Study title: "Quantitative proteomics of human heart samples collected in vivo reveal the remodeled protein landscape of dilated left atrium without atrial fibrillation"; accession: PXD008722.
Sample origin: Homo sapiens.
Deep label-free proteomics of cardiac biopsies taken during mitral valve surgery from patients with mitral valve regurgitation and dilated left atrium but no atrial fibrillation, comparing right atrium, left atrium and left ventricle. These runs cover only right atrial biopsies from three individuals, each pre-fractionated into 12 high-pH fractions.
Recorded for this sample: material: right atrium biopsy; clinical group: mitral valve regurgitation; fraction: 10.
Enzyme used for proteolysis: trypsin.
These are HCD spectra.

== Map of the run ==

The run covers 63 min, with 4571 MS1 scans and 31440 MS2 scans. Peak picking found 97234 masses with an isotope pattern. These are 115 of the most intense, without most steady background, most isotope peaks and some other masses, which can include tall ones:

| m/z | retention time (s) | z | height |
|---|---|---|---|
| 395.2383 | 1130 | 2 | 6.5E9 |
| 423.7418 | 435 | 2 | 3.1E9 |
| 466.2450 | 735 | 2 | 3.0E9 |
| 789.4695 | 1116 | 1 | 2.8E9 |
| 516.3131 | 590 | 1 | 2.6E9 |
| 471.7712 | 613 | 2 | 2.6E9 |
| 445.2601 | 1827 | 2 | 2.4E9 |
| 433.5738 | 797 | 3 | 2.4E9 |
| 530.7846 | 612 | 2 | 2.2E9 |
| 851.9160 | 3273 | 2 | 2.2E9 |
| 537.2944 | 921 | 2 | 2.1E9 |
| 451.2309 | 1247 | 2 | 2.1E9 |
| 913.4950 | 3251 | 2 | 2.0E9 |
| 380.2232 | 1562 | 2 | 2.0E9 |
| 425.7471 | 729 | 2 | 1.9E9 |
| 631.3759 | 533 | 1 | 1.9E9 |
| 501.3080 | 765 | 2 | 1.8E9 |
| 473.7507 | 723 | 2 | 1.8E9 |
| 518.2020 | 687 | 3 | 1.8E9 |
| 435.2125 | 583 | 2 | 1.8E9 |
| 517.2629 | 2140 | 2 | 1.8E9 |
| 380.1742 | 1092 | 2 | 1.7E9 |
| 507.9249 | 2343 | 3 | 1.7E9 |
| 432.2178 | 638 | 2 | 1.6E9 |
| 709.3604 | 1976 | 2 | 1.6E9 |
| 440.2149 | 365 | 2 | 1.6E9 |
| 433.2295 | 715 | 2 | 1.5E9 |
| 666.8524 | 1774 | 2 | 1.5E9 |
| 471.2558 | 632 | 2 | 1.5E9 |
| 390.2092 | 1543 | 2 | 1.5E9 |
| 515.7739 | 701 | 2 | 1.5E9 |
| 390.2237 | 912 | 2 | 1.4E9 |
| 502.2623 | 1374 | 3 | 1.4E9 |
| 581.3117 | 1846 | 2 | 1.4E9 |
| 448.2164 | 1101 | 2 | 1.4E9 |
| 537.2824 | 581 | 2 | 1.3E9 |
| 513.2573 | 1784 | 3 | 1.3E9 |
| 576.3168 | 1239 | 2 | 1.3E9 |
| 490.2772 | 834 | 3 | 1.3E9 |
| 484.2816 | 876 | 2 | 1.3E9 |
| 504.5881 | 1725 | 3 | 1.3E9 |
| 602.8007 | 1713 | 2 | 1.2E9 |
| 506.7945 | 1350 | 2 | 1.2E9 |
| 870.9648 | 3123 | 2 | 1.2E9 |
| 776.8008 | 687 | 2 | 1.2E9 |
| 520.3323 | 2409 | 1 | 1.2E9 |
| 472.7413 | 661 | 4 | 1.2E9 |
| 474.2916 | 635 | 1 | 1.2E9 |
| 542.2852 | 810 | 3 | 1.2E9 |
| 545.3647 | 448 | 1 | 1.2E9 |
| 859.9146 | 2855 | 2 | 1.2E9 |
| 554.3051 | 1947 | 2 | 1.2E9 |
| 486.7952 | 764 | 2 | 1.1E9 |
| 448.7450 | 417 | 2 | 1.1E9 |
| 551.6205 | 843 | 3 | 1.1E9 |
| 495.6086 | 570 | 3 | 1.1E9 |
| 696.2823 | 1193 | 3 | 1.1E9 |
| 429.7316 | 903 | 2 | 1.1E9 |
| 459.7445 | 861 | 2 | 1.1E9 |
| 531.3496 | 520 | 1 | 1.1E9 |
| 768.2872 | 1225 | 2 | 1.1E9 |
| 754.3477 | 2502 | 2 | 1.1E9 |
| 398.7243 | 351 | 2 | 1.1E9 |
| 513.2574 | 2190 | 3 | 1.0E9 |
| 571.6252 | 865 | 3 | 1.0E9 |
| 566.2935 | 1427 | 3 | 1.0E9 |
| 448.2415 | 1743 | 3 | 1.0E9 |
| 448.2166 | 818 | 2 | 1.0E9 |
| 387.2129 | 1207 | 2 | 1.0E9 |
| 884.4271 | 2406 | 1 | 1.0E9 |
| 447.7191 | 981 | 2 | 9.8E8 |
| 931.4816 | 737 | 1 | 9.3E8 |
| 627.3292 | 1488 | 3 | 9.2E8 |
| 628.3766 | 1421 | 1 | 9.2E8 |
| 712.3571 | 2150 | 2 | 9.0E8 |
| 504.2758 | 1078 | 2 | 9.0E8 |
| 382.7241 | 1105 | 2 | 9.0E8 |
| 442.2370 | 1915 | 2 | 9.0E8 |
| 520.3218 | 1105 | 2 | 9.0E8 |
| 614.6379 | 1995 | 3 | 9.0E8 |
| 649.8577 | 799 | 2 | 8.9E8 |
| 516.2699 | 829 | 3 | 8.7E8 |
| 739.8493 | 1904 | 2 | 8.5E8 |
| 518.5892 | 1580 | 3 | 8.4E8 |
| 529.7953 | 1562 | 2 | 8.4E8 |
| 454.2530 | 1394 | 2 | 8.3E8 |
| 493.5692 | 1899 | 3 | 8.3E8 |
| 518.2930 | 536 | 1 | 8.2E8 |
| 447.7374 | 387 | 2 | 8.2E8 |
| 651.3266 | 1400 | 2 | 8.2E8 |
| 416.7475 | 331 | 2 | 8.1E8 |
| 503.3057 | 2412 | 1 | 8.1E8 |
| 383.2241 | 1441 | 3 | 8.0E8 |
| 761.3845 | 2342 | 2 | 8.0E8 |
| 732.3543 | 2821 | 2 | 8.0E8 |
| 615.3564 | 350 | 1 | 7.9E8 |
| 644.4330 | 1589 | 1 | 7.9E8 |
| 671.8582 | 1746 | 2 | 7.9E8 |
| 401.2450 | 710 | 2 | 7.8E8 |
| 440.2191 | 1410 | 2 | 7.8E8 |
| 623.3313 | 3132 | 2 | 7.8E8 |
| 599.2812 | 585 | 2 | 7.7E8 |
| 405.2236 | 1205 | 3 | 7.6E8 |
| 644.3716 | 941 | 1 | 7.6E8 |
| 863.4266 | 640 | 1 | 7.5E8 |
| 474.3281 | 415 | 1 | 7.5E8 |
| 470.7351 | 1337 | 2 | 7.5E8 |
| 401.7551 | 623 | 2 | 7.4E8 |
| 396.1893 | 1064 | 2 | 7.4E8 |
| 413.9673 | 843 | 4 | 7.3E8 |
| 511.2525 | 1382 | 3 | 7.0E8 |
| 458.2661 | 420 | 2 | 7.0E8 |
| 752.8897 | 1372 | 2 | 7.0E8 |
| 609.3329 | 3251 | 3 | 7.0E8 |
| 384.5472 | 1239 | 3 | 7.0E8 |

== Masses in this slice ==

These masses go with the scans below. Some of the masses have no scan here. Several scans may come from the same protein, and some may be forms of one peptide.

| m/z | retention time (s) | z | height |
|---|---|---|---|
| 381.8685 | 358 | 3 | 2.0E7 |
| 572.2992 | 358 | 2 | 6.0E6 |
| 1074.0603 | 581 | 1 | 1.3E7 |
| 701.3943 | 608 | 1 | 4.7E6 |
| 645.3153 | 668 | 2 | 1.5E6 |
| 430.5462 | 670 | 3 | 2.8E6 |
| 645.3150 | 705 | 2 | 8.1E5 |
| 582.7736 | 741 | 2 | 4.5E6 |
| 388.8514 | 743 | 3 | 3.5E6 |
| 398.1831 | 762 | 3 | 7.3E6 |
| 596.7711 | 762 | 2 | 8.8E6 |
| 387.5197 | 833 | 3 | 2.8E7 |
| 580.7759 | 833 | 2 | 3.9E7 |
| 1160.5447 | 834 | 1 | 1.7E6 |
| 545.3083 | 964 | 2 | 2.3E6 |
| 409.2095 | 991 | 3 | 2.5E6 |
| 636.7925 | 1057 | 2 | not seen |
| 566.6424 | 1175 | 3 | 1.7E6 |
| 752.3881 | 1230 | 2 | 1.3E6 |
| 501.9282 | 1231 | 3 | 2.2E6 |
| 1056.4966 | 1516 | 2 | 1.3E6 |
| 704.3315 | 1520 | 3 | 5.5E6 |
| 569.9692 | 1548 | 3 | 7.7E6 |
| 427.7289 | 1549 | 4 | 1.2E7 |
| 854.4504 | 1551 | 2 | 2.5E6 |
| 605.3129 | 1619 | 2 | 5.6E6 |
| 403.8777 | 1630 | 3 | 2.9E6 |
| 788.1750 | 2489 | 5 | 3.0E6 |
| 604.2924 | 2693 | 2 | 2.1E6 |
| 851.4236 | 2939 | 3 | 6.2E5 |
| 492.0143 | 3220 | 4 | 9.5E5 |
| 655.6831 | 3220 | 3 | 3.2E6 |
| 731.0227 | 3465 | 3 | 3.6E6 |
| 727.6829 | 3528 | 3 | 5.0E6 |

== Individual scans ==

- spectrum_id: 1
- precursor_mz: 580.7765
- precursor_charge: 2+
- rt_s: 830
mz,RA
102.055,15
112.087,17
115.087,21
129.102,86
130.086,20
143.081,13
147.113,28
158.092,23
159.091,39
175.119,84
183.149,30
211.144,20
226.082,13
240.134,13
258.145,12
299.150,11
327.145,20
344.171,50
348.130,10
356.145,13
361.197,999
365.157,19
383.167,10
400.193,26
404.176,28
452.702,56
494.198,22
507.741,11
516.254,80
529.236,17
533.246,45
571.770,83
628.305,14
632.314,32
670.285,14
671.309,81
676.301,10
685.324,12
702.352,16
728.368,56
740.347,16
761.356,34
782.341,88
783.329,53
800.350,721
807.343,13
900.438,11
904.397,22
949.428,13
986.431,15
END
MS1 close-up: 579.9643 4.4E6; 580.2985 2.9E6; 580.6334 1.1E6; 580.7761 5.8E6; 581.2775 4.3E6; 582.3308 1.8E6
Interpreted peaks: y1 +R at 175.119, y2 +W at 361.197, y4 +GD at 533.246, y5 +V at 632.314, y6 +E at 761.356, y8++ +NR at 516.254, b3 +ENR at 400.193, b4 +E at 529.236, b5 +V at 628.305, b6 +G at 685.324, b7 +D at 800.350, b8 +W at 986.431, y1-NH3 at 158.092, y2-NH3 at 344.171, y7-NH3 at 900.438, y8-NH3++ at 507.741, b2-H2O at 226.082, b3-NH3 at 383.167, b7-H2O at 782.341, b7-NH3 at 783.329, a1 at 102.055, precursor-H2O++ at 571.770, immonium R-NH3 at 112.087, immonium W at 159.091
Sequence: ENREVGDWR
Match confidence: confident, 99%

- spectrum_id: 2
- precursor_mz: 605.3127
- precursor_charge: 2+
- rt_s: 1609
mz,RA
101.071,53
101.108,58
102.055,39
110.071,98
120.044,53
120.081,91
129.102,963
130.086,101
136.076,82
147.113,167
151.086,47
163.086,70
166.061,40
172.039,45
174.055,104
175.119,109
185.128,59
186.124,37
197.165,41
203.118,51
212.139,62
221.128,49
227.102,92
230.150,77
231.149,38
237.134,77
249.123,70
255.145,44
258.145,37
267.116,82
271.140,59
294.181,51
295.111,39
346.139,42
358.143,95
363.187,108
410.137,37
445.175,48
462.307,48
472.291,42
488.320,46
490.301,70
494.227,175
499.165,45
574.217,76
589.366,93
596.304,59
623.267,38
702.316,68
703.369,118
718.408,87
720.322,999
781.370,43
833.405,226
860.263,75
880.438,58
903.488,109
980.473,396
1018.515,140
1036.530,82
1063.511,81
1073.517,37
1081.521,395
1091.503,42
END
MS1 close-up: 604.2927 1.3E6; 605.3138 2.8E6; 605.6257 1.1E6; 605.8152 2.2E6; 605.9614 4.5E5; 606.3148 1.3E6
Interpreted peaks: y1 +K at 147.113, y3 +SE at 363.187, y4 +M at 494.227, y5 +E at 623.267, y6 +P at 720.322, y7 +L at 833.405, y8 +F at 980.473, y9 +T at 1081.521, b2 +KT at 230.150, b4 +FL at 490.301, b5++ +P at 294.181, b9 at 1063.511, y1-H2O at 129.102, y1-NH3 at 130.086, y2-H2O at 258.145, y6-H2O at 702.316, b2-H2O at 212.139, b4-H2O at 472.291, a1 at 101.108, a4 at 462.307, precursor-H2O++ at 596.304, int TF-CO at 221.128, int PE at 227.102, int TF at 249.123, int PEM at 358.143, int PEMS at 445.175, int PEMSE at 574.217, immonium E at 102.055, immonium F at 120.081
Sequence: KTFLPEMSEK
Match confidence: confident, 99%

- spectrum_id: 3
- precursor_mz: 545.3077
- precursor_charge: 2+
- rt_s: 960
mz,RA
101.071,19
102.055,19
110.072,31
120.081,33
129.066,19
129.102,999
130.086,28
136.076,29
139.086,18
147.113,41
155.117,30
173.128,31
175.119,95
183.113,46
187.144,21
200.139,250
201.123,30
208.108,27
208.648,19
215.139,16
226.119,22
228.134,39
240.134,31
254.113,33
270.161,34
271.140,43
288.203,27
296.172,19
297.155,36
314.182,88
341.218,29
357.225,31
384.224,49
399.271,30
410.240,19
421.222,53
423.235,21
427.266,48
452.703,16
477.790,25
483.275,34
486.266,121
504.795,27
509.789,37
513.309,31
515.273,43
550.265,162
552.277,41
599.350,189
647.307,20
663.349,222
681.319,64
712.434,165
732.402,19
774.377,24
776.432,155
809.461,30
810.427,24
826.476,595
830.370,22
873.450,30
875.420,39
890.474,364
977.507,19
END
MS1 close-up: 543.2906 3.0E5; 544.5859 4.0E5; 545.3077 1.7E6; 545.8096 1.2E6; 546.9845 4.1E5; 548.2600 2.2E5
Interpreted peaks: y1 +R at 175.119, y3 +VM[+15.9949] at 421.222, y4 +E at 550.265, y5 +I at 663.349, y6 +L at 776.432, y7 +N at 890.474, y8++ +K at 509.789, b2 +AK at 200.139, b3 +N at 314.182, b4 +L at 427.266, y3-CH4SO at 357.225, y4-CH4SO at 486.266, y5-CH4SO at 599.350, y6-CH4SO at 712.434, y7-CH4SO at 826.476, y7-NH3 at 873.450, y8-CH4SO++ at 477.790, b2-NH3 at 183.113, b3-H2O at 296.172, b3-NH3 at 297.155, b4-NH3 at 410.240, a4 at 399.271, precursor-CH4SO++ at 513.309, int NLI at 341.218, immonium E at 102.055
Sequence: AKNLIEVM[+15.9949]R
Match confidence: confident, 99%

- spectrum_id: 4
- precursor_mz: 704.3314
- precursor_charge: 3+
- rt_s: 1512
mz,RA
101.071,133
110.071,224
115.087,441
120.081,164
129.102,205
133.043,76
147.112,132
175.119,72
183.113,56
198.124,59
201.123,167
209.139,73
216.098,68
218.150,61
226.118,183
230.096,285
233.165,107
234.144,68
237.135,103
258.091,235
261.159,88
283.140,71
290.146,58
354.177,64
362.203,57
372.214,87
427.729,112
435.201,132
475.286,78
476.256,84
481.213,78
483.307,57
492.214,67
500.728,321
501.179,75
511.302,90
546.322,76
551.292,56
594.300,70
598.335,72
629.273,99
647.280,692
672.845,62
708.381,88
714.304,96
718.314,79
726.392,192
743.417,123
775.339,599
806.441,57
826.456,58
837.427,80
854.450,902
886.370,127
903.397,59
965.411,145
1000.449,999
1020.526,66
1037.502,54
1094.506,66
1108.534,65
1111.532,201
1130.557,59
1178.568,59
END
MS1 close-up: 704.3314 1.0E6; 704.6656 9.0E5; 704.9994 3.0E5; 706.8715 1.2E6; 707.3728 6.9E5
Interpreted peaks: y1 +K at 147.112, y3 +C[+57.0215]Q at 435.201, y5 +PD at 647.280, y6 +A at 718.314, y7 +G at 775.339, y8 +Q at 903.397, y9 +P at 1000.449, y9++ at 500.728, y11++ +PC[+57.0215] at 629.273, b2 +FL at 261.159, b4 +IH at 511.302, b5 +S at 598.335, b6 +Q at 726.392, b7 +Q at 854.450, b7++ at 427.729, b8++ +P at 476.256, b9 +C[+57.0215] at 1111.532, y1-H2O at 129.102, y8-NH3 at 886.370, y9-NH3++ at 492.214, b6-H2O at 708.381, b7-NH3 at 837.427, b9-NH3 at 1094.506, a2 at 233.165, a4 at 483.307, a7 at 826.456, int QP-CO at 198.124, int SQ at 216.098, int QP at 226.118, int PC[+57.0215]-CO at 230.096, int PC[+57.0215] at 258.091, int PQG at 283.140, int QQP at 354.177, int HSQQ at 481.213, int PDC[+57.0215]Q at 501.179, immonium Q at 101.071, immonium H at 110.071, immonium F at 120.081, immonium C(cam) at 133.043
Sequence: FLIHSQQPC[+57.0215]PQGAPDC[+57.0215]QK
Match confidence: confident, 99%
Further peaks fit a co-eluting peptide: EVDEQM[+15.9949]LAIQSK (2+), giving y2 at 234.144, y3 at 362.203, y4 at 475.286, y5 at 546.322, y7 at 806.441, y10 at 1178.568

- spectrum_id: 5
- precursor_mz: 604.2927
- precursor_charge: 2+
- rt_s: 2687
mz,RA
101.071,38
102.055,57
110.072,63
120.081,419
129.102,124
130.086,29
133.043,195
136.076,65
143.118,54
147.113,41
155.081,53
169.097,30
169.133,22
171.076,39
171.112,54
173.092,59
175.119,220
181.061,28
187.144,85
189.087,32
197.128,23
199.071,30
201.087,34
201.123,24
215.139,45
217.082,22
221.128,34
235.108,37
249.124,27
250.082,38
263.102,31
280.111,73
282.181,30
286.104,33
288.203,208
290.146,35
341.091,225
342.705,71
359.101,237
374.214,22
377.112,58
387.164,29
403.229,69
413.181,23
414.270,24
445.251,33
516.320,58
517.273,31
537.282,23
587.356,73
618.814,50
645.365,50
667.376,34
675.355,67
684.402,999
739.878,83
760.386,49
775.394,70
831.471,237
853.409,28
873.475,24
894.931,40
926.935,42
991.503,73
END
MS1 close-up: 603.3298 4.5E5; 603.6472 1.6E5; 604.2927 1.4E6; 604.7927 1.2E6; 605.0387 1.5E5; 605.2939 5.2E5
Interpreted peaks: y1 +R at 175.119, y2 +D at 290.146, y3 +L at 403.229, y5 +AL at 587.356, y6 +P at 684.402, y6++ at 342.705, y7 +F at 831.471, y8 +C[+57.0215] at 991.503, b2 +ES at 217.082, b3 +C[+57.0215] at 377.112, y6-NH3 at 667.376, b2-H2O at 199.071, b3-H2O at 359.101, a1 at 102.055, a2 at 189.087, int PA at 169.097, int PAL at 282.181, immonium F at 120.081, immonium C(cam) at 133.043
Sequence: ESC[+57.0215]FPALLDR
Match confidence: confident, 99%

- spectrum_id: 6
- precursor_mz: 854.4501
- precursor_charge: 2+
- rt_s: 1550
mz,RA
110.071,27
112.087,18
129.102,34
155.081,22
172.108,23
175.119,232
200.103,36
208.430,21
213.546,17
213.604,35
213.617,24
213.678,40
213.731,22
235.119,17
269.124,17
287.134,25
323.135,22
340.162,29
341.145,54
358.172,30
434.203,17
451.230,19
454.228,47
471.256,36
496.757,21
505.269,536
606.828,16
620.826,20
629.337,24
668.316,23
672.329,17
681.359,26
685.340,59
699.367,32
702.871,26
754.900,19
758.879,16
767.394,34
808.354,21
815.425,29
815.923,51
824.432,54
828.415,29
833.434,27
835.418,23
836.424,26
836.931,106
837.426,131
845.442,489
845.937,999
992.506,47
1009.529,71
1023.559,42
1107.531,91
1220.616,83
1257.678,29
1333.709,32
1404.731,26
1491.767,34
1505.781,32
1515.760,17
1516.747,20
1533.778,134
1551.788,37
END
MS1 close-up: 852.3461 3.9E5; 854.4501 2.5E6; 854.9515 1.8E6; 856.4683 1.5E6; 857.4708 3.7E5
Interpreted peaks: y1 +R at 175.119, y3 +FE at 451.230, y5 +PH at 685.340, y8 +RPA at 1009.529, y8++ at 505.269, y13++ at 754.900, b2 +QA at 200.103, b3 +S at 287.134, b4 +A at 358.172, b5 +L at 471.256, b7 +ID at 699.367, b10 +RPA at 1023.559, b12 +PH at 1257.678, b12++ at 629.337, b13 +F at 1404.731, b13++ at 702.871, b14 +E at 1533.778, b14++ at 767.394, y3-NH3 at 434.203, y5-NH3 at 668.316, y7-H2O at 835.418, y8-NH3 at 992.506, y8-NH3++ at 496.757, y9-NH3 at 1107.531, y10-NH3 at 1220.616, y11-NH3 at 1333.709, y13-NH3 at 1491.767, b3-H2O at 269.124, b4-H2O at 340.162, b4-NH3 at 341.145, b5-NH3 at 454.228, b7-H2O at 681.359, b12-NH3++ at 620.826, b14-H2O at 1515.760, b14-NH3 at 1516.747, b14-NH3++ at 758.879, a2 at 172.108, a14 at 1505.781, precursor-H2O++ at 845.442, precursor-NH3++ at 845.937, int PH at 235.119, immonium H at 110.071, immonium R-NH3 at 112.087
Sequence: QASALIDRPAPHFER
Match confidence: confident, 99%

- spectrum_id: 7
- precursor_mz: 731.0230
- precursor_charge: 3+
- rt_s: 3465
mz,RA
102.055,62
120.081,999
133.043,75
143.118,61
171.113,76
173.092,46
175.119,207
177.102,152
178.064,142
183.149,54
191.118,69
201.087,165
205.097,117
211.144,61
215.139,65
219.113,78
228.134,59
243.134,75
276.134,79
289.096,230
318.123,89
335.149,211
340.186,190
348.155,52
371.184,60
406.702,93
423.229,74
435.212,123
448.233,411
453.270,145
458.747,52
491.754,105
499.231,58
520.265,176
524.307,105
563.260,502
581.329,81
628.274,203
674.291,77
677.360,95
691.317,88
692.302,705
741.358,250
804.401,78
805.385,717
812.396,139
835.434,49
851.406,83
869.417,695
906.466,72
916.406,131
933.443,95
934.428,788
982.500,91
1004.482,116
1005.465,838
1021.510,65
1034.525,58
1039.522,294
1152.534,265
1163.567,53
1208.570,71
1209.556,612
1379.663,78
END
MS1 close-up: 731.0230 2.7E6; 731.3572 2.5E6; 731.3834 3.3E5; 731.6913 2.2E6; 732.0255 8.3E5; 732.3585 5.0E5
Interpreted peaks: y1 +R at 175.119, y2 +C[+57.0215] at 335.149, y3 +L at 448.233, y4 +D at 563.260, y5 +Q[+0.9840] at 692.302, y6 +L at 805.385, y7 +E at 934.428, y8 +A at 1005.465, y9 +F at 1152.534, y10 +G at 1209.556, y12 +GL at 1379.663, b2 +C[+57.0215]Q at 289.096, b4 +PL at 499.231, b5 +E at 628.274, b6 +L at 741.358, b7 +A at 812.396, b8 +G at 869.417, b9 +L at 982.500, b10 +G at 1039.522, y2-NH3 at 318.123, y5-H2O at 674.291, b8-H2O at 851.406, b10-H2O at 1021.510, a1 at 133.043, int GL-CO at 143.118, int GL at 171.113, int AE-CO at 173.092, int GF-CO at 177.102, int PL-CO at 183.149, int FA-CO at 191.118, int AE at 201.087, int GF at 205.097, int PL at 211.144, int LE-CO at 215.139, int FA at 219.113, int GLG at 228.134, int LE at 243.134, int GFA at 276.134, int PLE at 340.186, int FAE at 348.155, int PLEL at 453.270, int PLELA at 524.307, int PLELAG at 581.329, immonium E at 102.055, immonium F at 120.081
Sequence: C[+57.0215]QPLELAGLGFAELQ[+0.9840]DLC[+57.0215]R
Match confidence: confident, 99%

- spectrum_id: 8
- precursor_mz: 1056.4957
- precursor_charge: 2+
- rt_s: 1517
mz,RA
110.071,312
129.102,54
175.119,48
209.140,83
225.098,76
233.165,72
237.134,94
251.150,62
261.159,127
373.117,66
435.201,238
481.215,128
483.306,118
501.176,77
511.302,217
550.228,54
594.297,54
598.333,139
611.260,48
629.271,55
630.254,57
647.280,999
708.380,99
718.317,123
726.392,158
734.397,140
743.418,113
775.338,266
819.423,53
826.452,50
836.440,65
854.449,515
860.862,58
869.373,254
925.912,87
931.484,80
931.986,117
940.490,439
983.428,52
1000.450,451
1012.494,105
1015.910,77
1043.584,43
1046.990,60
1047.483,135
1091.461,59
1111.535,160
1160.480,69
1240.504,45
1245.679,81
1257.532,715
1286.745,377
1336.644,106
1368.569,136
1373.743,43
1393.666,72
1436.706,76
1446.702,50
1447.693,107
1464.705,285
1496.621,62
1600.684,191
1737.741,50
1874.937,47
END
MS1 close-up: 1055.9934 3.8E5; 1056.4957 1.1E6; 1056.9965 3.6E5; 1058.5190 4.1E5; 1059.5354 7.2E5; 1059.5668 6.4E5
Interpreted peaks: y3 +C[+57.0215]QK at 435.201, y4 +D at 550.228, y5 +P at 647.280, y6 +A at 718.317, y7 +G at 775.338, y9 +PQ at 1000.450, y10 +C[+57.0215] at 1160.480, y11 +P at 1257.532, y11++ at 629.271, y14 +SQQ at 1600.684, y15 +H at 1737.741, y15++ at 869.373, y16++ +I at 925.912, b2 +FL at 261.159, b4 +IH at 511.302, b5 +S at 598.333, b6 +Q at 726.392, b7 +Q at 854.449, b9 +PC[+57.0215] at 1111.535, b11 +PQ at 1336.644, b12 +G at 1393.666, b13 +A at 1464.705, y1-H2O at 129.102, y5-NH3 at 630.254, y9-NH3 at 983.428, y11-NH3 at 1240.504, y12-NH3 at 1368.569, y13-NH3 at 1496.621, y15-NH3++ at 860.862, b6-H2O at 708.380, b7-H2O at 836.440, b13-H2O at 1446.702, a2 at 233.165, a4 at 483.306, a7 at 826.452, a13 at 1436.706, precursor-H2O++ at 1046.990, precursor-NH3++ at 1047.483, int HS at 225.098, int IH at 251.150, int PDC[+57.0215] at 373.117, int HSQQ at 481.215, int PDC[+57.0215]Q at 501.176, int PC[+57.0215]PQGA at 611.260, immonium H at 110.071, b13-H2O isotope at 1447.693
Sequence: FLIHSQQPC[+57.0215]PQGAPDC[+57.0215]QK with an M+1 precursor
Match confidence: confident, 99%

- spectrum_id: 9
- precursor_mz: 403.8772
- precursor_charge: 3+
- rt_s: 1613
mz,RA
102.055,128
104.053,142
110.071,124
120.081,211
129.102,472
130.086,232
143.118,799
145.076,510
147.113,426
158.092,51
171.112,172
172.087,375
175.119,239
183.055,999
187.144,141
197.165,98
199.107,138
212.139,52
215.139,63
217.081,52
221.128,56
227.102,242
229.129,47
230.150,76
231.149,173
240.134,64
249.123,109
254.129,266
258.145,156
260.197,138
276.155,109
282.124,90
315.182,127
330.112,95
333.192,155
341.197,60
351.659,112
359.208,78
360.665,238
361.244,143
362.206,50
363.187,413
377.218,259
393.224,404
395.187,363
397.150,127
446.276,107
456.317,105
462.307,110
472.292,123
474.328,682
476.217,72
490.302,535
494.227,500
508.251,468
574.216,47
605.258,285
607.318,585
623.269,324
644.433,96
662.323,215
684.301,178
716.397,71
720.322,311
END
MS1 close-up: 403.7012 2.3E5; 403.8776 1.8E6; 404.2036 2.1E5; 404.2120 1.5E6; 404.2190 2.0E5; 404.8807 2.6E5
Same neutral mass as scan 2, in a different charge state and at about the same time. Shared peaks include that scan's b2, b4, y1, y3, y4, y5 and y6.
Interpreted peaks: y1 +K at 147.113, y2 +E at 276.155, y3 +S at 363.187, y4 +M at 494.227, y5 +E at 623.269, y6 +P at 720.322, y6++ at 360.665, b2 +KT at 230.150, b3 +F at 377.218, b4 +L at 490.302, b6 +PE at 716.397, y1-H2O at 129.102, y1-NH3 at 130.086, y2-H2O at 258.145, y4-H2O at 476.217, y5-H2O at 605.258, y6-H2O++ at 351.659, b2-H2O at 212.139, b3-H2O at 359.208, b4-H2O at 472.292, a4 at 462.307, int TFL at 362.206, int PEMSE at 574.216, immonium E at 102.055, immonium M at 104.053, immonium F at 120.081
Sequence: KTFLPEMSEK
Match confidence: confident, 99%

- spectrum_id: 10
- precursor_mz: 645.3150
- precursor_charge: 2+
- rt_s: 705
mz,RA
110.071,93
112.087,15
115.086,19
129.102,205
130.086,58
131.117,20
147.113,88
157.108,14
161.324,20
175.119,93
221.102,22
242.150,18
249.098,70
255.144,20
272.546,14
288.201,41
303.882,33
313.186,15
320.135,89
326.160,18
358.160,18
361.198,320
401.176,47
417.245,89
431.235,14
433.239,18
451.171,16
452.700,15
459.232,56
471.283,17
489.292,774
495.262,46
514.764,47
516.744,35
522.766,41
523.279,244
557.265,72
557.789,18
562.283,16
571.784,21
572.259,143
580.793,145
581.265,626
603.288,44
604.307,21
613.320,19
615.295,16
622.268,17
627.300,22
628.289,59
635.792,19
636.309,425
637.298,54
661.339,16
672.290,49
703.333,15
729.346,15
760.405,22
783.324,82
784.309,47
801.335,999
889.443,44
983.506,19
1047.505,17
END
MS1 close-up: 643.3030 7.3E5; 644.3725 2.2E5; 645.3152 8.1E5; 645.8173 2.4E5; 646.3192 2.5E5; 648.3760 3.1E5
Interpreted peaks: y1 +K at 147.113, y3 +WR at 489.292, y5 +GD at 661.339, y6 +V at 760.405, y7 +E at 889.443, y8++ +R at 523.279, y9++ +N[+0.9840] at 580.793, b3 +EN[+0.9840]R at 401.176, b7 at 801.335, b9++ +WR at 572.259, y1-H2O at 129.102, y1-NH3 at 130.086, y3-H2O at 471.283, y8-NH3++ at 514.764, y9-H2O++ at 571.784, b7-H2O at 783.324, b7-NH3 at 784.309, precursor-H2O++ at 636.309, immonium R-NH3 at 112.087
Sequence: EN[+0.9840]REVGDWRK
Match confidence: confident, 99%

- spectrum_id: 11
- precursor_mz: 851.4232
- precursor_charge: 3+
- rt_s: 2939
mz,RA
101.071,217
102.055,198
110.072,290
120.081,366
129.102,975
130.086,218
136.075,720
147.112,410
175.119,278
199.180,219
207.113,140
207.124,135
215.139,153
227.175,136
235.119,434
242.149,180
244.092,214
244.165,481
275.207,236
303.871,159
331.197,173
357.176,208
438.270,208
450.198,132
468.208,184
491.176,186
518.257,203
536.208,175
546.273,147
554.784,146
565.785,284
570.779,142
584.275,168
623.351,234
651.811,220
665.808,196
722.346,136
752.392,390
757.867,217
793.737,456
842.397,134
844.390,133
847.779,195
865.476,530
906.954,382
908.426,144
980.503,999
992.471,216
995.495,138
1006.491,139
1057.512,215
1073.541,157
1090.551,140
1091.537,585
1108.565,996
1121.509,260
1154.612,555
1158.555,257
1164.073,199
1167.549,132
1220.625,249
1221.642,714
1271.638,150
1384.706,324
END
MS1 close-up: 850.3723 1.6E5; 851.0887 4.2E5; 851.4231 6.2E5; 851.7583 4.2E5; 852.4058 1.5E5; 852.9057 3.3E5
Interpreted peaks: y1 +K at 147.112, y2 +K at 275.207, y3 +Y at 438.270, y5 +NA at 623.351, y6 +E at 752.392, y7 +I at 865.476, y8 +D at 980.503, y9 +Q at 1108.565, y9++ at 554.784, y10 +L at 1221.642, y11 +Y at 1384.706, y20+++ at 793.737, b5 at 536.208, b8 +MKI at 908.426, b11 +TSA at 1167.549, b11++ at 584.275, b12++ +Y at 665.808, b13++ +L at 722.346, y1-H2O at 129.102, y1-NH3 at 130.086, y9-H2O at 1090.551, y9-NH3 at 1091.537, y9-NH3++ at 546.273, int PH-CO at 207.124, int IT at 215.139, int PH at 235.119, int LQ at 242.149, int QD at 244.092, int LQD at 357.176, immonium Q at 101.071, immonium E at 102.055, immonium H at 110.072, immonium Y at 136.075
Sequence: GDPHEMKITSAYLQDIENAYKK with an M+1 precursor
Match confidence: confident, 99%

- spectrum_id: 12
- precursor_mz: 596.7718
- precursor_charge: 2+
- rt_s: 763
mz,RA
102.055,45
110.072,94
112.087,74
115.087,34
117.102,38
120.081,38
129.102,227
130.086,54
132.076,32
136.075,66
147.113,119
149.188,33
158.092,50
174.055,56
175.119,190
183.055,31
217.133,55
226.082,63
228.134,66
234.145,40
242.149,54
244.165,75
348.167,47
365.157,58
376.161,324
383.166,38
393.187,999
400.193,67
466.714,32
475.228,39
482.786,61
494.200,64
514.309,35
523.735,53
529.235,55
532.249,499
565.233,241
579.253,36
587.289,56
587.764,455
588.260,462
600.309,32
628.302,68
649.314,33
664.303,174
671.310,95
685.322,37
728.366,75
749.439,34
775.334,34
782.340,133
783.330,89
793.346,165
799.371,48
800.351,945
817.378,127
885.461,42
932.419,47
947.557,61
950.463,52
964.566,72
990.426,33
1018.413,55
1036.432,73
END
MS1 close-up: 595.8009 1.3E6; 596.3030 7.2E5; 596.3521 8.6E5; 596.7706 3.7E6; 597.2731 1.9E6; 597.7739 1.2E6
Compared with scan 1, the neutral mass is about 31.99 Da heavier. The peaks in common include scan 1's b3, b4, b5, b6, b7 and y1. Moved by the same mass: that scan's b8 to 1018.413, y2 to 393.187, y4 to 565.233, y5 to 664.303, y6 to 793.346.
Interpreted peaks: y1 +R at 175.119, y2 +W[+31.9898] at 393.187, y4 +GD at 565.233, y5 +V at 664.303, y6 +E at 793.346, y7++ +R at 475.228, y8++ +N at 532.249, b3 +ENR at 400.193, b4 +E at 529.235, b5 +V at 628.302, b6 +G at 685.322, b7 +D at 800.351, b8 +W[+31.9898] at 1018.413, y1-NH3 at 158.092, y2-NH3 at 376.161, y6-H2O at 775.334, y7-NH3 at 932.419, y7-NH3++ at 466.714, y8-NH3++ at 523.735, b2-H2O at 226.082, b3-NH3 at 383.166, b7-H2O at 782.340, b7-NH3 at 783.330, a1 at 102.055, a5 at 600.309, a8 at 990.426, precursor-H2O++ at 587.764, precursor-NH3++ at 588.260, immonium R-NH3 at 112.087
Sequence: ENREVGDW[+31.9898]R
Match confidence: probable, 90%

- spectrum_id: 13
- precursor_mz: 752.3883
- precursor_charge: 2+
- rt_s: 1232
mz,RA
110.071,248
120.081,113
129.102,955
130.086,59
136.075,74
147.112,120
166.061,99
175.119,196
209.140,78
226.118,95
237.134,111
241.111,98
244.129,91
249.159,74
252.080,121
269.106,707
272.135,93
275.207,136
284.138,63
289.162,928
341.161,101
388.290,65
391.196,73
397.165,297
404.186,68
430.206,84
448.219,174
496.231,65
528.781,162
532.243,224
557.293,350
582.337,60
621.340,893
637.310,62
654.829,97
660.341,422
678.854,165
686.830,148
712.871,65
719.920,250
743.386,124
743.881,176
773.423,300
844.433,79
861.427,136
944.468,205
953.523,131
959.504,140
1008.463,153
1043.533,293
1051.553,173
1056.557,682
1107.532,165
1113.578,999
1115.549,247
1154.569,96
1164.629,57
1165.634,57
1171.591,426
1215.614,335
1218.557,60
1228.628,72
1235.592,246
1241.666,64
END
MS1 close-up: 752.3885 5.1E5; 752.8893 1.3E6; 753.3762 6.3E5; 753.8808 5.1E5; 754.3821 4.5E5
Interpreted peaks: y1 +R at 175.119, y2 +N at 289.162, y3 +D at 404.186, y4 +Q at 532.243, y5 +K at 660.341, y6 +L at 773.423, y7 +W at 959.504, y8 +P at 1056.557, y8++ at 528.781, y9 +G at 1113.578, y9++ at 557.293, y10 +K at 1241.666, y10++ at 621.340, y11++ +D at 678.854, b3 +FDK at 391.196, b4 +G at 448.219, b7 +PWL at 844.433, b10 +KQD at 1215.614, y2-NH3 at 272.135, b4-H2O at 430.206, precursor-H2O++ at 743.386, int DK at 244.129, int PW at 284.138, int GPW at 341.161, immonium F at 120.081, precursor-H2O++ isotope at 743.881
Sequence: FDKGPWLKQDNR
Match confidence: confident, 99%

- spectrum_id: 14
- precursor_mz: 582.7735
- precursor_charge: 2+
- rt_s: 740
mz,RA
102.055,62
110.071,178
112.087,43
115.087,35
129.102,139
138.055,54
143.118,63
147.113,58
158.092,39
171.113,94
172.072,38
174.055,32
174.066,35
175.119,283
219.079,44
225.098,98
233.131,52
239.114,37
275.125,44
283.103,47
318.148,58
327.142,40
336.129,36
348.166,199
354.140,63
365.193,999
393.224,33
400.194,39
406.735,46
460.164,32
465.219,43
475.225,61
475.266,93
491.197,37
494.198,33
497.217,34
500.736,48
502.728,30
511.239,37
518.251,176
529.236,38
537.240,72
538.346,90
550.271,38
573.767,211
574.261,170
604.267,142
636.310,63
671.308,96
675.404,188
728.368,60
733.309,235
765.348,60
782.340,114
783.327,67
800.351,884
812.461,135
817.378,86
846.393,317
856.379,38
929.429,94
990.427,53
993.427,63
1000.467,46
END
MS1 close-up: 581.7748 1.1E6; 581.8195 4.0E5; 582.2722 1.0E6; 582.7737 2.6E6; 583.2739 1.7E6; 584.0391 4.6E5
Against scan 1, the neutral mass is about 3.99 Da heavier. The peaks in common include scan 1's b3, b4, b7 and y1. Moved by the same mass: that scan's b8 to 990.427, y2 to 365.193, y4 to 537.240, y5 to 636.310, y6 to 765.348.
Interpreted peaks: y1 +R at 175.119, y2 +W[+3.9949] at 365.193, y4 +GD at 537.240, y5 +V at 636.310, y6 +E at 765.348, y8++ +NR at 518.251, b3 +ENR at 400.194, b4 +E at 529.236, b7 +VGD at 800.351, b8 +W[+3.9949] at 990.427, y1-NH3 at 158.092, y2-NH3 at 348.166, b7-H2O at 782.340, b7-NH3 at 783.327, a1 at 102.055, precursor-H2O++ at 573.767, precursor-NH3++ at 574.261, immonium R-NH3 at 112.087
Sequence: ENREVGDW[+3.9949]R
Match confidence: probable, 90%

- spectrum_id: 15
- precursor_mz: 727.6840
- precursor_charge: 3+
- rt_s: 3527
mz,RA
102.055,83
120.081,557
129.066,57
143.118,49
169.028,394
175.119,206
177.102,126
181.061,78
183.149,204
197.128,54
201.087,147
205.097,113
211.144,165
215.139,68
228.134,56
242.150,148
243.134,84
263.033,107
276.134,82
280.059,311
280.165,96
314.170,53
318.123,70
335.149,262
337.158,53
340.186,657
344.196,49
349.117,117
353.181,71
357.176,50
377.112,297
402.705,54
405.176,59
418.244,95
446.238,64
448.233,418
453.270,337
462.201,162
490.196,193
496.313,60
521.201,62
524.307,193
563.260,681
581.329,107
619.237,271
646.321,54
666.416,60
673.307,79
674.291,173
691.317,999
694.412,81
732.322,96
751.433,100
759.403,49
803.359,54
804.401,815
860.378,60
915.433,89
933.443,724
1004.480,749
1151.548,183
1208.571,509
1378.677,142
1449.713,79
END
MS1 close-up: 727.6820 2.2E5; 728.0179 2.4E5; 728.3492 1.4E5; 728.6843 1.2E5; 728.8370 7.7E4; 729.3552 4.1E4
Relative to scan 7, this peptide measures about 10.02 Da lighter. Shared peaks include scan 7's y1, y2, y3 and y4.
Interpreted peaks: y1 +R at 175.119, y2 +C[+57.0215] at 335.149, y3 +L at 448.233, y4 +D at 563.260, y5 +Q at 691.317, y6 +L at 804.401, y6++ at 402.705, y7 +E at 933.443, y8 +A at 1004.480, y9 +F at 1151.548, y10 +G at 1208.571, y12 +GL at 1378.677, y13 +A at 1449.713, b2 +C[+47.9847]Q at 280.059, b3 +P at 377.112, b4 +L at 490.196, b5 +E at 619.237, b6 +L at 732.322, b7 +A at 803.359, b8 +G at 860.378, y2-NH3 at 318.123, y5-H2O at 673.307, y5-NH3 at 674.291, y5-H2O++ at 337.158, y7-H2O at 915.433, b2-NH3 at 263.033, a3 at 349.117, a4 at 462.201, int AG at 129.066, int GF-CO at 177.102, int PL-CO at 183.149, int AE at 201.087, int GF at 205.097, int PL at 211.144, int LE-CO at 215.139, int GLG at 228.134, int LQ at 242.150, int LE at 243.134, int GFA at 276.134, int ELA at 314.170, int PLE at 340.186, int LQD at 357.176, int GFAE at 405.176, int PLEL at 453.270, int PLELA at 524.307, int PLELAG at 581.329, immonium E at 102.055, immonium F at 120.081
Sequence: C[+47.9847]QPLELAGLGFAELQDLC[+57.0215]R
Match confidence: probable, 90%

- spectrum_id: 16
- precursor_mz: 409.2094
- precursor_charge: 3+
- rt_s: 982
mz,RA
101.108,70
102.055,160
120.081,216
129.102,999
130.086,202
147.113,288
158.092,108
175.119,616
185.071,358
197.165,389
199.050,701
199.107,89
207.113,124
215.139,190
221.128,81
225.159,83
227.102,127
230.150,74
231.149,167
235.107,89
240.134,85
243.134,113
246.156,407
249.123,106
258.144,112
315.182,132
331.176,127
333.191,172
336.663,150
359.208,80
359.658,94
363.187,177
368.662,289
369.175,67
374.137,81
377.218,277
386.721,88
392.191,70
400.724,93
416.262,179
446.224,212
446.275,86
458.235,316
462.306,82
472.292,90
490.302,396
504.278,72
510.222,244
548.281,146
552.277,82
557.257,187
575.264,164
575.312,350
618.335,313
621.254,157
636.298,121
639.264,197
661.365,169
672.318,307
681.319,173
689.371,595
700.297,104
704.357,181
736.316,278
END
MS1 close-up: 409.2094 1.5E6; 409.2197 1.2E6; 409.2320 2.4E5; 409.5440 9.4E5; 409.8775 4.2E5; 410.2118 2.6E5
Relative to scan 2, this peptide measures about 16.00 Da heavier. Recurring here: that scan's b2, b4, y1 and y3. Shifted by that mass: scan 2's y4 to 510.222, y5 to 639.264, y6 to 736.316.
Interpreted peaks: y1 +K at 147.113, y3 +SE at 363.187, y4 +M[+15.9949] at 510.222, y5 +E at 639.264, y6 +P at 736.316, y6++ at 368.662, b2 +KT at 230.150, b3 +F at 377.218, b4 +L at 490.302, y1-H2O at 129.102, y1-NH3 at 130.086, y2-H2O at 258.144, y4-CH4SO at 446.224, y5-CH4SO at 575.264, y5-H2O at 621.254, y6-CH4SO at 672.318, y6-CH4SO++ at 336.663, y6-H2O++ at 359.658, b3-H2O at 359.208, b4-H2O at 472.292, a1 at 101.108, a4 at 462.306, int PEM[+15.9949] at 374.137, immonium E at 102.055, immonium F at 120.081
Sequence: KTFLPEM[+15.9949]SEK
Match confidence: confident, 99%

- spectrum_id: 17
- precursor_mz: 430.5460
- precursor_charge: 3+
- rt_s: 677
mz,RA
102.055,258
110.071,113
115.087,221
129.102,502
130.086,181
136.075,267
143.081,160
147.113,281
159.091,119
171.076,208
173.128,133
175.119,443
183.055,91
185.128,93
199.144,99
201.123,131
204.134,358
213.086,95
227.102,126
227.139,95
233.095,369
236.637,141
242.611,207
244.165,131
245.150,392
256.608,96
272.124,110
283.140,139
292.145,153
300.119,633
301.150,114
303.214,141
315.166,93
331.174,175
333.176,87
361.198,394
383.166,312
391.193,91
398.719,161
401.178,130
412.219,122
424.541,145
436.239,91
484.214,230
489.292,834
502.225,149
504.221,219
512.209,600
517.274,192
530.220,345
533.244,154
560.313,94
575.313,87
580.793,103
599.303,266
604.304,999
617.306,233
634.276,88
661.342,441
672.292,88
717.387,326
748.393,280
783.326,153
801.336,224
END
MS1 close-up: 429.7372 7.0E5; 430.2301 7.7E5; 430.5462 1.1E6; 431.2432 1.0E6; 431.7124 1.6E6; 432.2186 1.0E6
Same neutral mass as scan 10, in a different charge state and at about the same time. Recurring here: scan 10's b3, b7, y1, y3, y5 and y9++.
Interpreted peaks: y1 +K at 147.113, y2 +R at 303.214, y3 +W at 489.292, y3++ at 245.150, y5 +GD at 661.342, y5++ at 331.174, y9++ at 580.793, b3 +EN[+0.9840]R at 401.178, b4 +E at 530.220, b7 +VGD at 801.336, y1-H2O at 129.102, y1-NH3 at 130.086, y3-NH3++ at 236.637, b3-H2O at 383.166, b4-H2O at 512.209, b4-H2O++ at 256.608, b7-H2O at 783.326, a1 at 102.055, a4 at 502.225, precursor-H2O+++ at 424.541, int VGD at 272.124, immonium W at 159.091
Sequence: EN[+0.9840]REVGDWRK
Match confidence: confident, 98%

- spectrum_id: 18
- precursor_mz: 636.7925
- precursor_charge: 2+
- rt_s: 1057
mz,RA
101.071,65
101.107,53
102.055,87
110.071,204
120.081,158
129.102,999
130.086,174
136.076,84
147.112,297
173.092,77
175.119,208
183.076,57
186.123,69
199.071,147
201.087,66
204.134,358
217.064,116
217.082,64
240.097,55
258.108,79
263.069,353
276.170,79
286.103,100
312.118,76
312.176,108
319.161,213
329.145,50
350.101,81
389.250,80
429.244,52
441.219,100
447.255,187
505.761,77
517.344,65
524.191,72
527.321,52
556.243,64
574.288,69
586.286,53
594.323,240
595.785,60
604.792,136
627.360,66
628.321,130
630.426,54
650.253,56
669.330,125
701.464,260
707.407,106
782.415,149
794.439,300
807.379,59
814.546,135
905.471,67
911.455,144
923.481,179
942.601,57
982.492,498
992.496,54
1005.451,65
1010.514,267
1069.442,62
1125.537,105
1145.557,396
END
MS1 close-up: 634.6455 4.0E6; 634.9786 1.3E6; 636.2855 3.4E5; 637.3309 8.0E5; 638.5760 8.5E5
Interpreted peaks: y1 +K at 147.112, y2 +G at 204.134, y3 +D at 319.161, y4 +K at 447.255, y5 +F at 594.323, y6 +L at 707.407, y7 +S at 794.439, y8 +E at 923.481, y9 +S at 1010.514, y9++ at 505.761, y10 +D at 1125.537, b2 +M[+15.9949]D at 263.069, b3 +S at 350.101, b9 at 1069.442, y1-H2O at 129.102, y1-NH3 at 130.086, y2-H2O at 186.123, y4-H2O at 429.244, y8-H2O at 905.471, y9-H2O at 992.496, b2-CH4SO at 199.071, b3-CH4SO at 286.103, b9-CH4SO at 1005.451, precursor-CH4SO++ at 604.792, immonium K at 101.107, immonium E at 102.055, immonium F at 120.081
Sequence: M[+15.9949]DSESLFKDGK
Match confidence: confident, 99%

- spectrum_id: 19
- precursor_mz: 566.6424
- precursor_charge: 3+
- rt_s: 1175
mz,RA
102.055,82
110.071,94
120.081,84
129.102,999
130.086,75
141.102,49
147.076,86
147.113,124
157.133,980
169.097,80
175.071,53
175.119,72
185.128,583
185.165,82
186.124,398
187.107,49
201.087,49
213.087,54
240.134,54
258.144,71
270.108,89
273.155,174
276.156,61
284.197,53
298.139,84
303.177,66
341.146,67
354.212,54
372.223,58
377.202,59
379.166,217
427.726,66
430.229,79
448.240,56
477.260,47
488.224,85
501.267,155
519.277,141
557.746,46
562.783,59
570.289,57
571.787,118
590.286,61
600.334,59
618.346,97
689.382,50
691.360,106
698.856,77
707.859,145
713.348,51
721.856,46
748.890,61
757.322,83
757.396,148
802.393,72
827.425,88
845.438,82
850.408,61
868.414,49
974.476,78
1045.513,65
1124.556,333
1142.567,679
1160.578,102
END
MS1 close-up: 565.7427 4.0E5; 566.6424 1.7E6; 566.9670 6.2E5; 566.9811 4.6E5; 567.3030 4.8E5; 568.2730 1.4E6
Interpreted peaks: y1 +K at 147.113, y2 +E at 276.156, y3 +T at 377.202, y4 +A at 448.240, y5 +A at 519.277, y6 +V at 618.346, y7 +A at 689.382, y9 +S[-18.0106]S at 845.438, y10 +E at 974.476, y11 +A at 1045.513, y12 +P at 1142.567, y12++ at 571.787, y15++ +SGK at 707.859, y16++ +V at 757.396, b2 +AL at 185.128, b3 +V at 284.197, y1-H2O at 129.102, y1-NH3 at 130.086, y2-H2O at 258.144, y4-H2O at 430.229, y5-H2O at 501.267, y6-H2O at 600.334, y9-H2O at 827.425, y12-H2O at 1124.556, y12-H2O++ at 562.783, y15-H2O++ at 698.856, a2 at 157.133, int PA-CO at 141.102, int PA at 169.097, int GK at 186.124, int VS at 187.107, int AE at 201.087, int AES[-18.0106] at 270.108, int SGK at 273.155, int PAE at 298.139, int GKPA at 354.212, int VSGK at 372.223, immonium E at 102.055
Sequence: ALVSGKPAES[-18.0106]SAVAATEK
Match confidence: possible, 45%
Next best: ALVSGKPAESS[-18.0106]AVAATEK [possible, 40%]

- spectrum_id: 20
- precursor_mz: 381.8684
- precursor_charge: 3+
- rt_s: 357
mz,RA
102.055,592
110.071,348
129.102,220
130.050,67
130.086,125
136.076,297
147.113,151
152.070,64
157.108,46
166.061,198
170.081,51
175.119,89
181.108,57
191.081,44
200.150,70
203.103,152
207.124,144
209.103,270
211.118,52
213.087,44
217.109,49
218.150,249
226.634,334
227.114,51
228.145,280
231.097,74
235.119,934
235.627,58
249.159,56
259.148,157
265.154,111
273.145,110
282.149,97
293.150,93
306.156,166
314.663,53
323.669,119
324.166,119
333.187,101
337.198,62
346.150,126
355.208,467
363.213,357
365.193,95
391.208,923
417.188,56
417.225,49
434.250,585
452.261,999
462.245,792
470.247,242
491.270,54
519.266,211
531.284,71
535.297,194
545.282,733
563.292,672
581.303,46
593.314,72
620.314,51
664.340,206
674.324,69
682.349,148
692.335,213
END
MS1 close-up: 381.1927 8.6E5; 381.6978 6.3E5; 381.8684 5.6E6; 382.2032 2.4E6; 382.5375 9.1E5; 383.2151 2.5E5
Interpreted peaks: y1 +K at 147.113, y2 +A at 218.150, y3 +H at 355.208, y4 +P at 452.261, y4++ at 226.634, y5 +E at 581.303, y6 +T at 682.349, y8+++ +YA at 306.156, b2 +RA at 228.145, b3 +Y at 391.208, b4 +A at 462.245, b5 +T at 563.292, b5++ at 282.149, b6 +E at 692.335, y1-H2O at 129.102, y1-NH3 at 130.086, y3-H2O at 337.198, y4-H2O at 434.250, y6-H2O at 664.340, b2-NH3 at 211.118, b5-H2O at 545.282, b5-H2O++ at 273.145, b6-H2O at 674.324, a2 at 200.150, a3 at 363.213, a5 at 535.297, int HA-CO at 181.108, int TE-CO at 203.103, int PH-CO at 207.124, int HA at 209.103, int TE-H2O at 213.087, int TE at 231.097, int PH at 235.119, immonium E at 102.055, immonium H at 110.071, immonium Y at 136.076
Sequence: RAYATEPHAK
Match confidence: confident, 99%

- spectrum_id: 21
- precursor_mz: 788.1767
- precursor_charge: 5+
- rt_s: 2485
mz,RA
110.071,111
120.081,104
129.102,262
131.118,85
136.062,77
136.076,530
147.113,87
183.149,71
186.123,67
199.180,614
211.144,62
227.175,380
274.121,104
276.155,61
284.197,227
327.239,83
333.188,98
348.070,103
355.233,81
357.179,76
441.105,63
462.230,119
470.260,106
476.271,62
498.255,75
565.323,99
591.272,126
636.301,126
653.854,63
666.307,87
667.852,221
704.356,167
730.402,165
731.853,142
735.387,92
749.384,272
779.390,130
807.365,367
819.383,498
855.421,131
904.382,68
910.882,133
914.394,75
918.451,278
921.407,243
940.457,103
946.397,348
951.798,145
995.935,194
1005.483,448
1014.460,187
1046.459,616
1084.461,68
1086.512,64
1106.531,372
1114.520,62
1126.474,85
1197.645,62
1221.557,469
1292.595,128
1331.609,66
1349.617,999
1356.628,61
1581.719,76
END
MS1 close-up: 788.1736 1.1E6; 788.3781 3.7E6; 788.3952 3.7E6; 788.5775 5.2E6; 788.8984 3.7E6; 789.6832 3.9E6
Interpreted peaks: y1 +K at 147.113, y2 +E at 276.155, y4 +SL at 476.271, y5 +C[+57.0215] at 636.301, y7 +GN at 807.365, y8 +N at 921.407, y9 +Y at 1084.461, y14 at 1581.719, b6 at 730.402, b11 at 1197.645, b12++ +H at 667.852, b13++ +Y at 749.384, b15++ +PD at 855.421, b21++ at 1114.520, b27+++ at 951.798, y1-H2O at 129.102, y8-NH3 at 904.382, b5-H2O at 565.323, b17-H2O++ at 940.457, int PLATD at 498.255, immonium H at 110.071, immonium F at 120.081, immonium Y at 136.076
Sequence: LGFKHFPEAGIHYPDSTTGDGKPLATDYNGNC[+57.0215]SLEK
Match confidence: probable, 90%
Further peaks fit a co-eluting peptide: ILGADTSVDLEETGR (2+), giving b2 at 227.175, b3 at 284.197, y3 at 333.188, b4 at 355.233, y4 at 462.230, b5 at 470.260, y5 at 591.272, y6 at 704.356, y7 at 819.383, y8 at 918.451, y9 at 1005.483, y10 at 1106.531, y11 at 1221.557, y12 at 1292.595, y13 at 1349.617

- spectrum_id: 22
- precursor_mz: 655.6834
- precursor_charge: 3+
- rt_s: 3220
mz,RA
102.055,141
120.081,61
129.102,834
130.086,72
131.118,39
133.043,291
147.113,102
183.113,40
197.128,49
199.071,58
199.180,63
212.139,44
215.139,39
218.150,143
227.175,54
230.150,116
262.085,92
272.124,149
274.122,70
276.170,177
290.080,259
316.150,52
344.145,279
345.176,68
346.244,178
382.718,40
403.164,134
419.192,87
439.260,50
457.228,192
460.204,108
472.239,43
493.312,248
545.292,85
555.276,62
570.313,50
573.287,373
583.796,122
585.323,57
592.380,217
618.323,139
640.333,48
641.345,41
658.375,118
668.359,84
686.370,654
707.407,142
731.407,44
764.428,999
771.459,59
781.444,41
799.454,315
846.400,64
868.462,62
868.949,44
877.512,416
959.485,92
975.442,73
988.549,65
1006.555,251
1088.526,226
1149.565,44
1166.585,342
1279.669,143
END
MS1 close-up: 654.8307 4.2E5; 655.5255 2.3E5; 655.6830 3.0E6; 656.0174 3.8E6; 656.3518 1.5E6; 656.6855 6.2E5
Interpreted peaks: y1 +K at 147.113, y2 +A at 218.150, y3 +K at 346.244, y4 +F at 493.312, y5 +V at 592.380, y6 +D at 707.407, y7 +G at 764.428, y7++ at 382.718, y8 +I at 877.512, y8++ at 439.260, y9 +E at 1006.555, y10 +C[+57.0215] at 1166.585, y10++ at 583.796, y11 +I at 1279.669, y11++ at 640.333, b2 +TK at 230.150, b3 +D at 345.176, b4 +D at 460.204, b5 +I at 573.287, b6 +I at 686.370, b7 +I at 799.454, b8 +C[+57.0215] at 959.485, b9 +E at 1088.526, y1-H2O at 129.102, y1-NH3 at 130.086, y9-H2O at 988.549, y10-NH3 at 1149.565, b2-H2O at 212.139, b5-H2O at 555.276, b6-H2O at 668.359, b7-H2O at 781.444, a5 at 545.292, a6 at 658.375, a7 at 771.459, int II-CO at 199.180, int II at 227.175, int C[+57.0215]E-CO at 262.085, int GDV at 272.124, int IC[+57.0215] at 274.122, int FK at 276.170, int C[+57.0215]E at 290.080, int DDI at 344.145, int IC[+57.0215]E at 403.164, int GDVF at 419.192, int DDII at 457.228, int KDDI at 472.239, immonium E at 102.055, immonium F at 120.081, immonium C(cam) at 133.043
Sequence: TKDDIIIC[+57.0215]EIGDVFKAK
Match confidence: confident, 99%

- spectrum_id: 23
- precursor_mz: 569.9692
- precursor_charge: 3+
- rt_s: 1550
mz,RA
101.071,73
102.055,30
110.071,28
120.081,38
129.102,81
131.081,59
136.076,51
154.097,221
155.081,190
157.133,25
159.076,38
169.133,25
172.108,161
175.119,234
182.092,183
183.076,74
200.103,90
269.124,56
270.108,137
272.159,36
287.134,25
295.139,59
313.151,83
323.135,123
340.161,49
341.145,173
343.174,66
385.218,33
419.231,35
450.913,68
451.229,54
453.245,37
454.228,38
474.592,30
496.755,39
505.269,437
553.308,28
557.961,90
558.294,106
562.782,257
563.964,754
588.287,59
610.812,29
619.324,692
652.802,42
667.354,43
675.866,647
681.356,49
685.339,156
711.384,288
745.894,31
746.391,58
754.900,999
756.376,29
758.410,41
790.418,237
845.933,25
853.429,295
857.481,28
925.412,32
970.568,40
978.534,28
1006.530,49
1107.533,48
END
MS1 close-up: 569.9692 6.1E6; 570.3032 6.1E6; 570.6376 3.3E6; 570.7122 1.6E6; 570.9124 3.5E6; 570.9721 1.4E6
The same neutral mass as scan 6, in a different charge state and at about the same time. The peaks in common include scan 6's b2, b3, y1, y3, y5, y8++ and y13++.
Interpreted peaks: y1 +R at 175.119, y3 +FE at 451.229, y4 +H at 588.287, y5 +P at 685.339, y5++ at 343.174, y6 +A at 756.376, y7 +P at 853.429, y8++ +R at 505.269, y9++ +D at 562.782, y10++ +I at 619.324, y11++ +L at 675.866, y12++ +A at 711.384, y12+++ at 474.592, y13++ +S at 754.900, y14++ +A at 790.418, b2 +QA at 200.103, b3 +S at 287.134, y8-NH3++ at 496.755, y9-NH3 at 1107.533, y10-NH3++ at 610.812, y11-NH3++ at 667.354, y13-H2O++ at 745.894, y13-NH3++ at 746.391, b2-H2O at 182.092, b2-NH3 at 183.076, b3-H2O at 269.124, b3-NH3 at 270.108, b4-H2O at 340.161, b4-NH3 at 341.145, b5-H2O at 453.245, b5-NH3 at 454.228, b7-H2O at 681.356, b8-H2O++ at 419.231, b10-NH3 at 1006.530, a1 at 101.071, a2 at 172.108, precursor-H2O+++ at 563.964, int AS-CO at 131.081, int AS at 159.076, int SAL at 272.159, int IDR at 385.218, immonium E at 102.055, immonium H at 110.071, immonium F at 120.081
Sequence: QASALIDRPAPHFER
Match confidence: confident, 99%

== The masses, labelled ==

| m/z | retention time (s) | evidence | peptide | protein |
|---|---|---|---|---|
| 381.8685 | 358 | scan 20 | RAYATEPHAK | TNNI3 |
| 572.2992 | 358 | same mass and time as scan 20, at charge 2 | RAYATEPHAK | TNNI3 |
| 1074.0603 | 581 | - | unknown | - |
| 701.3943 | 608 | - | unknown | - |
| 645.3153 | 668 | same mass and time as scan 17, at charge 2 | EN[+0.9840]REVGDWRK | TNNI3 |
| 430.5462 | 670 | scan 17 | EN[+0.9840]REVGDWRK | TNNI3 |
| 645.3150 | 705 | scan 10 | EN[+0.9840]REVGDWRK | TNNI3 |
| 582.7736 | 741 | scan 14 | ENREVGDW[+3.9949]R | TNNI3 |
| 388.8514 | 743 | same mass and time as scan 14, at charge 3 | ENREVGDW[+3.9949]R | TNNI3 |
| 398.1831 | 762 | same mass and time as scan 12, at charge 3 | ENREVGDW[+31.9898]R | TNNI3 |
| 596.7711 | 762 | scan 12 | ENREVGDW[+31.9898]R | TNNI3 |
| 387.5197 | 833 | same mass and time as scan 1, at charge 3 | ENREVGDWR | TNNI3 |
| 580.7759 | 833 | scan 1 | ENREVGDWR | TNNI3 |
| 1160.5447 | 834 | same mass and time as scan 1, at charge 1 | ENREVGDWR | TNNI3 |
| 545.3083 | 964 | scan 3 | AKNLIEVM[+15.9949]R | SAMM50 |
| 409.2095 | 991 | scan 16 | KTFLPEM[+15.9949]SEK | NDUFA10 |
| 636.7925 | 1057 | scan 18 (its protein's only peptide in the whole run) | M[+15.9949]DSESLFKDGK | GMPPA (rests on one peptide) |
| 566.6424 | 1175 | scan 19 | ALVSGKPAES[-18.0106]SAVAATEK (site uncertain) | NDUFA7 |
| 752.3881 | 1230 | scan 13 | FDKGPWLKQDNR | NDUFA10 |
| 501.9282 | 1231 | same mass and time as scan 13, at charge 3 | FDKGPWLKQDNR | NDUFA10 |
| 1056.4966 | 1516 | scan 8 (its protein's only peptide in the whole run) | FLIHSQQPC[+57.0215]PQGAPDC[+57.0215]QK with an M+1 precursor | MMRN2 (rests on one peptide) |
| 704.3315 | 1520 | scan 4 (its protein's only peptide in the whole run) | FLIHSQQPC[+57.0215]PQGAPDC[+57.0215]QK | MMRN2 (rests on one peptide) |
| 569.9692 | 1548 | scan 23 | QASALIDRPAPHFER | EPB41 |
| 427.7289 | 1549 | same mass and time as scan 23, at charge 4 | QASALIDRPAPHFER | EPB41 |
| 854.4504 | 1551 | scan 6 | QASALIDRPAPHFER | EPB41 |
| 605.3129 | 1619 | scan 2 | KTFLPEMSEK | NDUFA10 |
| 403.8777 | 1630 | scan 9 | KTFLPEMSEK | NDUFA10 |
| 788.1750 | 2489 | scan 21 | LGFKHFPEAGIHYPDSTTGDGKPLATDYNGNC[+57.0215]SLEK | NDUFA10 |
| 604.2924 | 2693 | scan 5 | ESC[+57.0215]FPALLDR | ALPK3 |
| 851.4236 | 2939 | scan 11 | GDPHEMKITSAYLQDIENAYKK with an M+1 precursor | NDUFA10 |
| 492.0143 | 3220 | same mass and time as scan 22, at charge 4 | TKDDIIIC[+57.0215]EIGDVFKAK | SAMM50 |
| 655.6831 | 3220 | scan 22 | TKDDIIIC[+57.0215]EIGDVFKAK | SAMM50 |
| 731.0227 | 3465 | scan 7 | C[+57.0215]QPLELAGLGFAELQ[+0.9840]DLC[+57.0215]R | TNNI3 |
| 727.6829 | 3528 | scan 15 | C[+47.9847]QPLELAGLGFAELQDLC[+57.0215]R | TNNI3 |

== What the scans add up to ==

- Scans 1, 7, 10, 12, 14, 15, 17 and 20: 4 peptides of Troponin I, cardiac muscle (TNNI3, P19429). These scans cover residues 27-36, 80-98 and 184-193 of its 210 residues.
- Scans 2, 9, 11, 13, 16 and 21: 4 peptides of NADH dehydrogenase [ubiquinone] 1 alpha subcomplex subunit 10, mitochondrial (NDUFA10, O95299). These scans cover residues 81-116, 222-252 and 278-289 of its 355 residues.
- Scans 3 and 22: 2 peptides of Sorting and assembly machinery component 50 homolog (SAMM50, Q9Y512). These scans cover residues 58-81 of its 469 residues.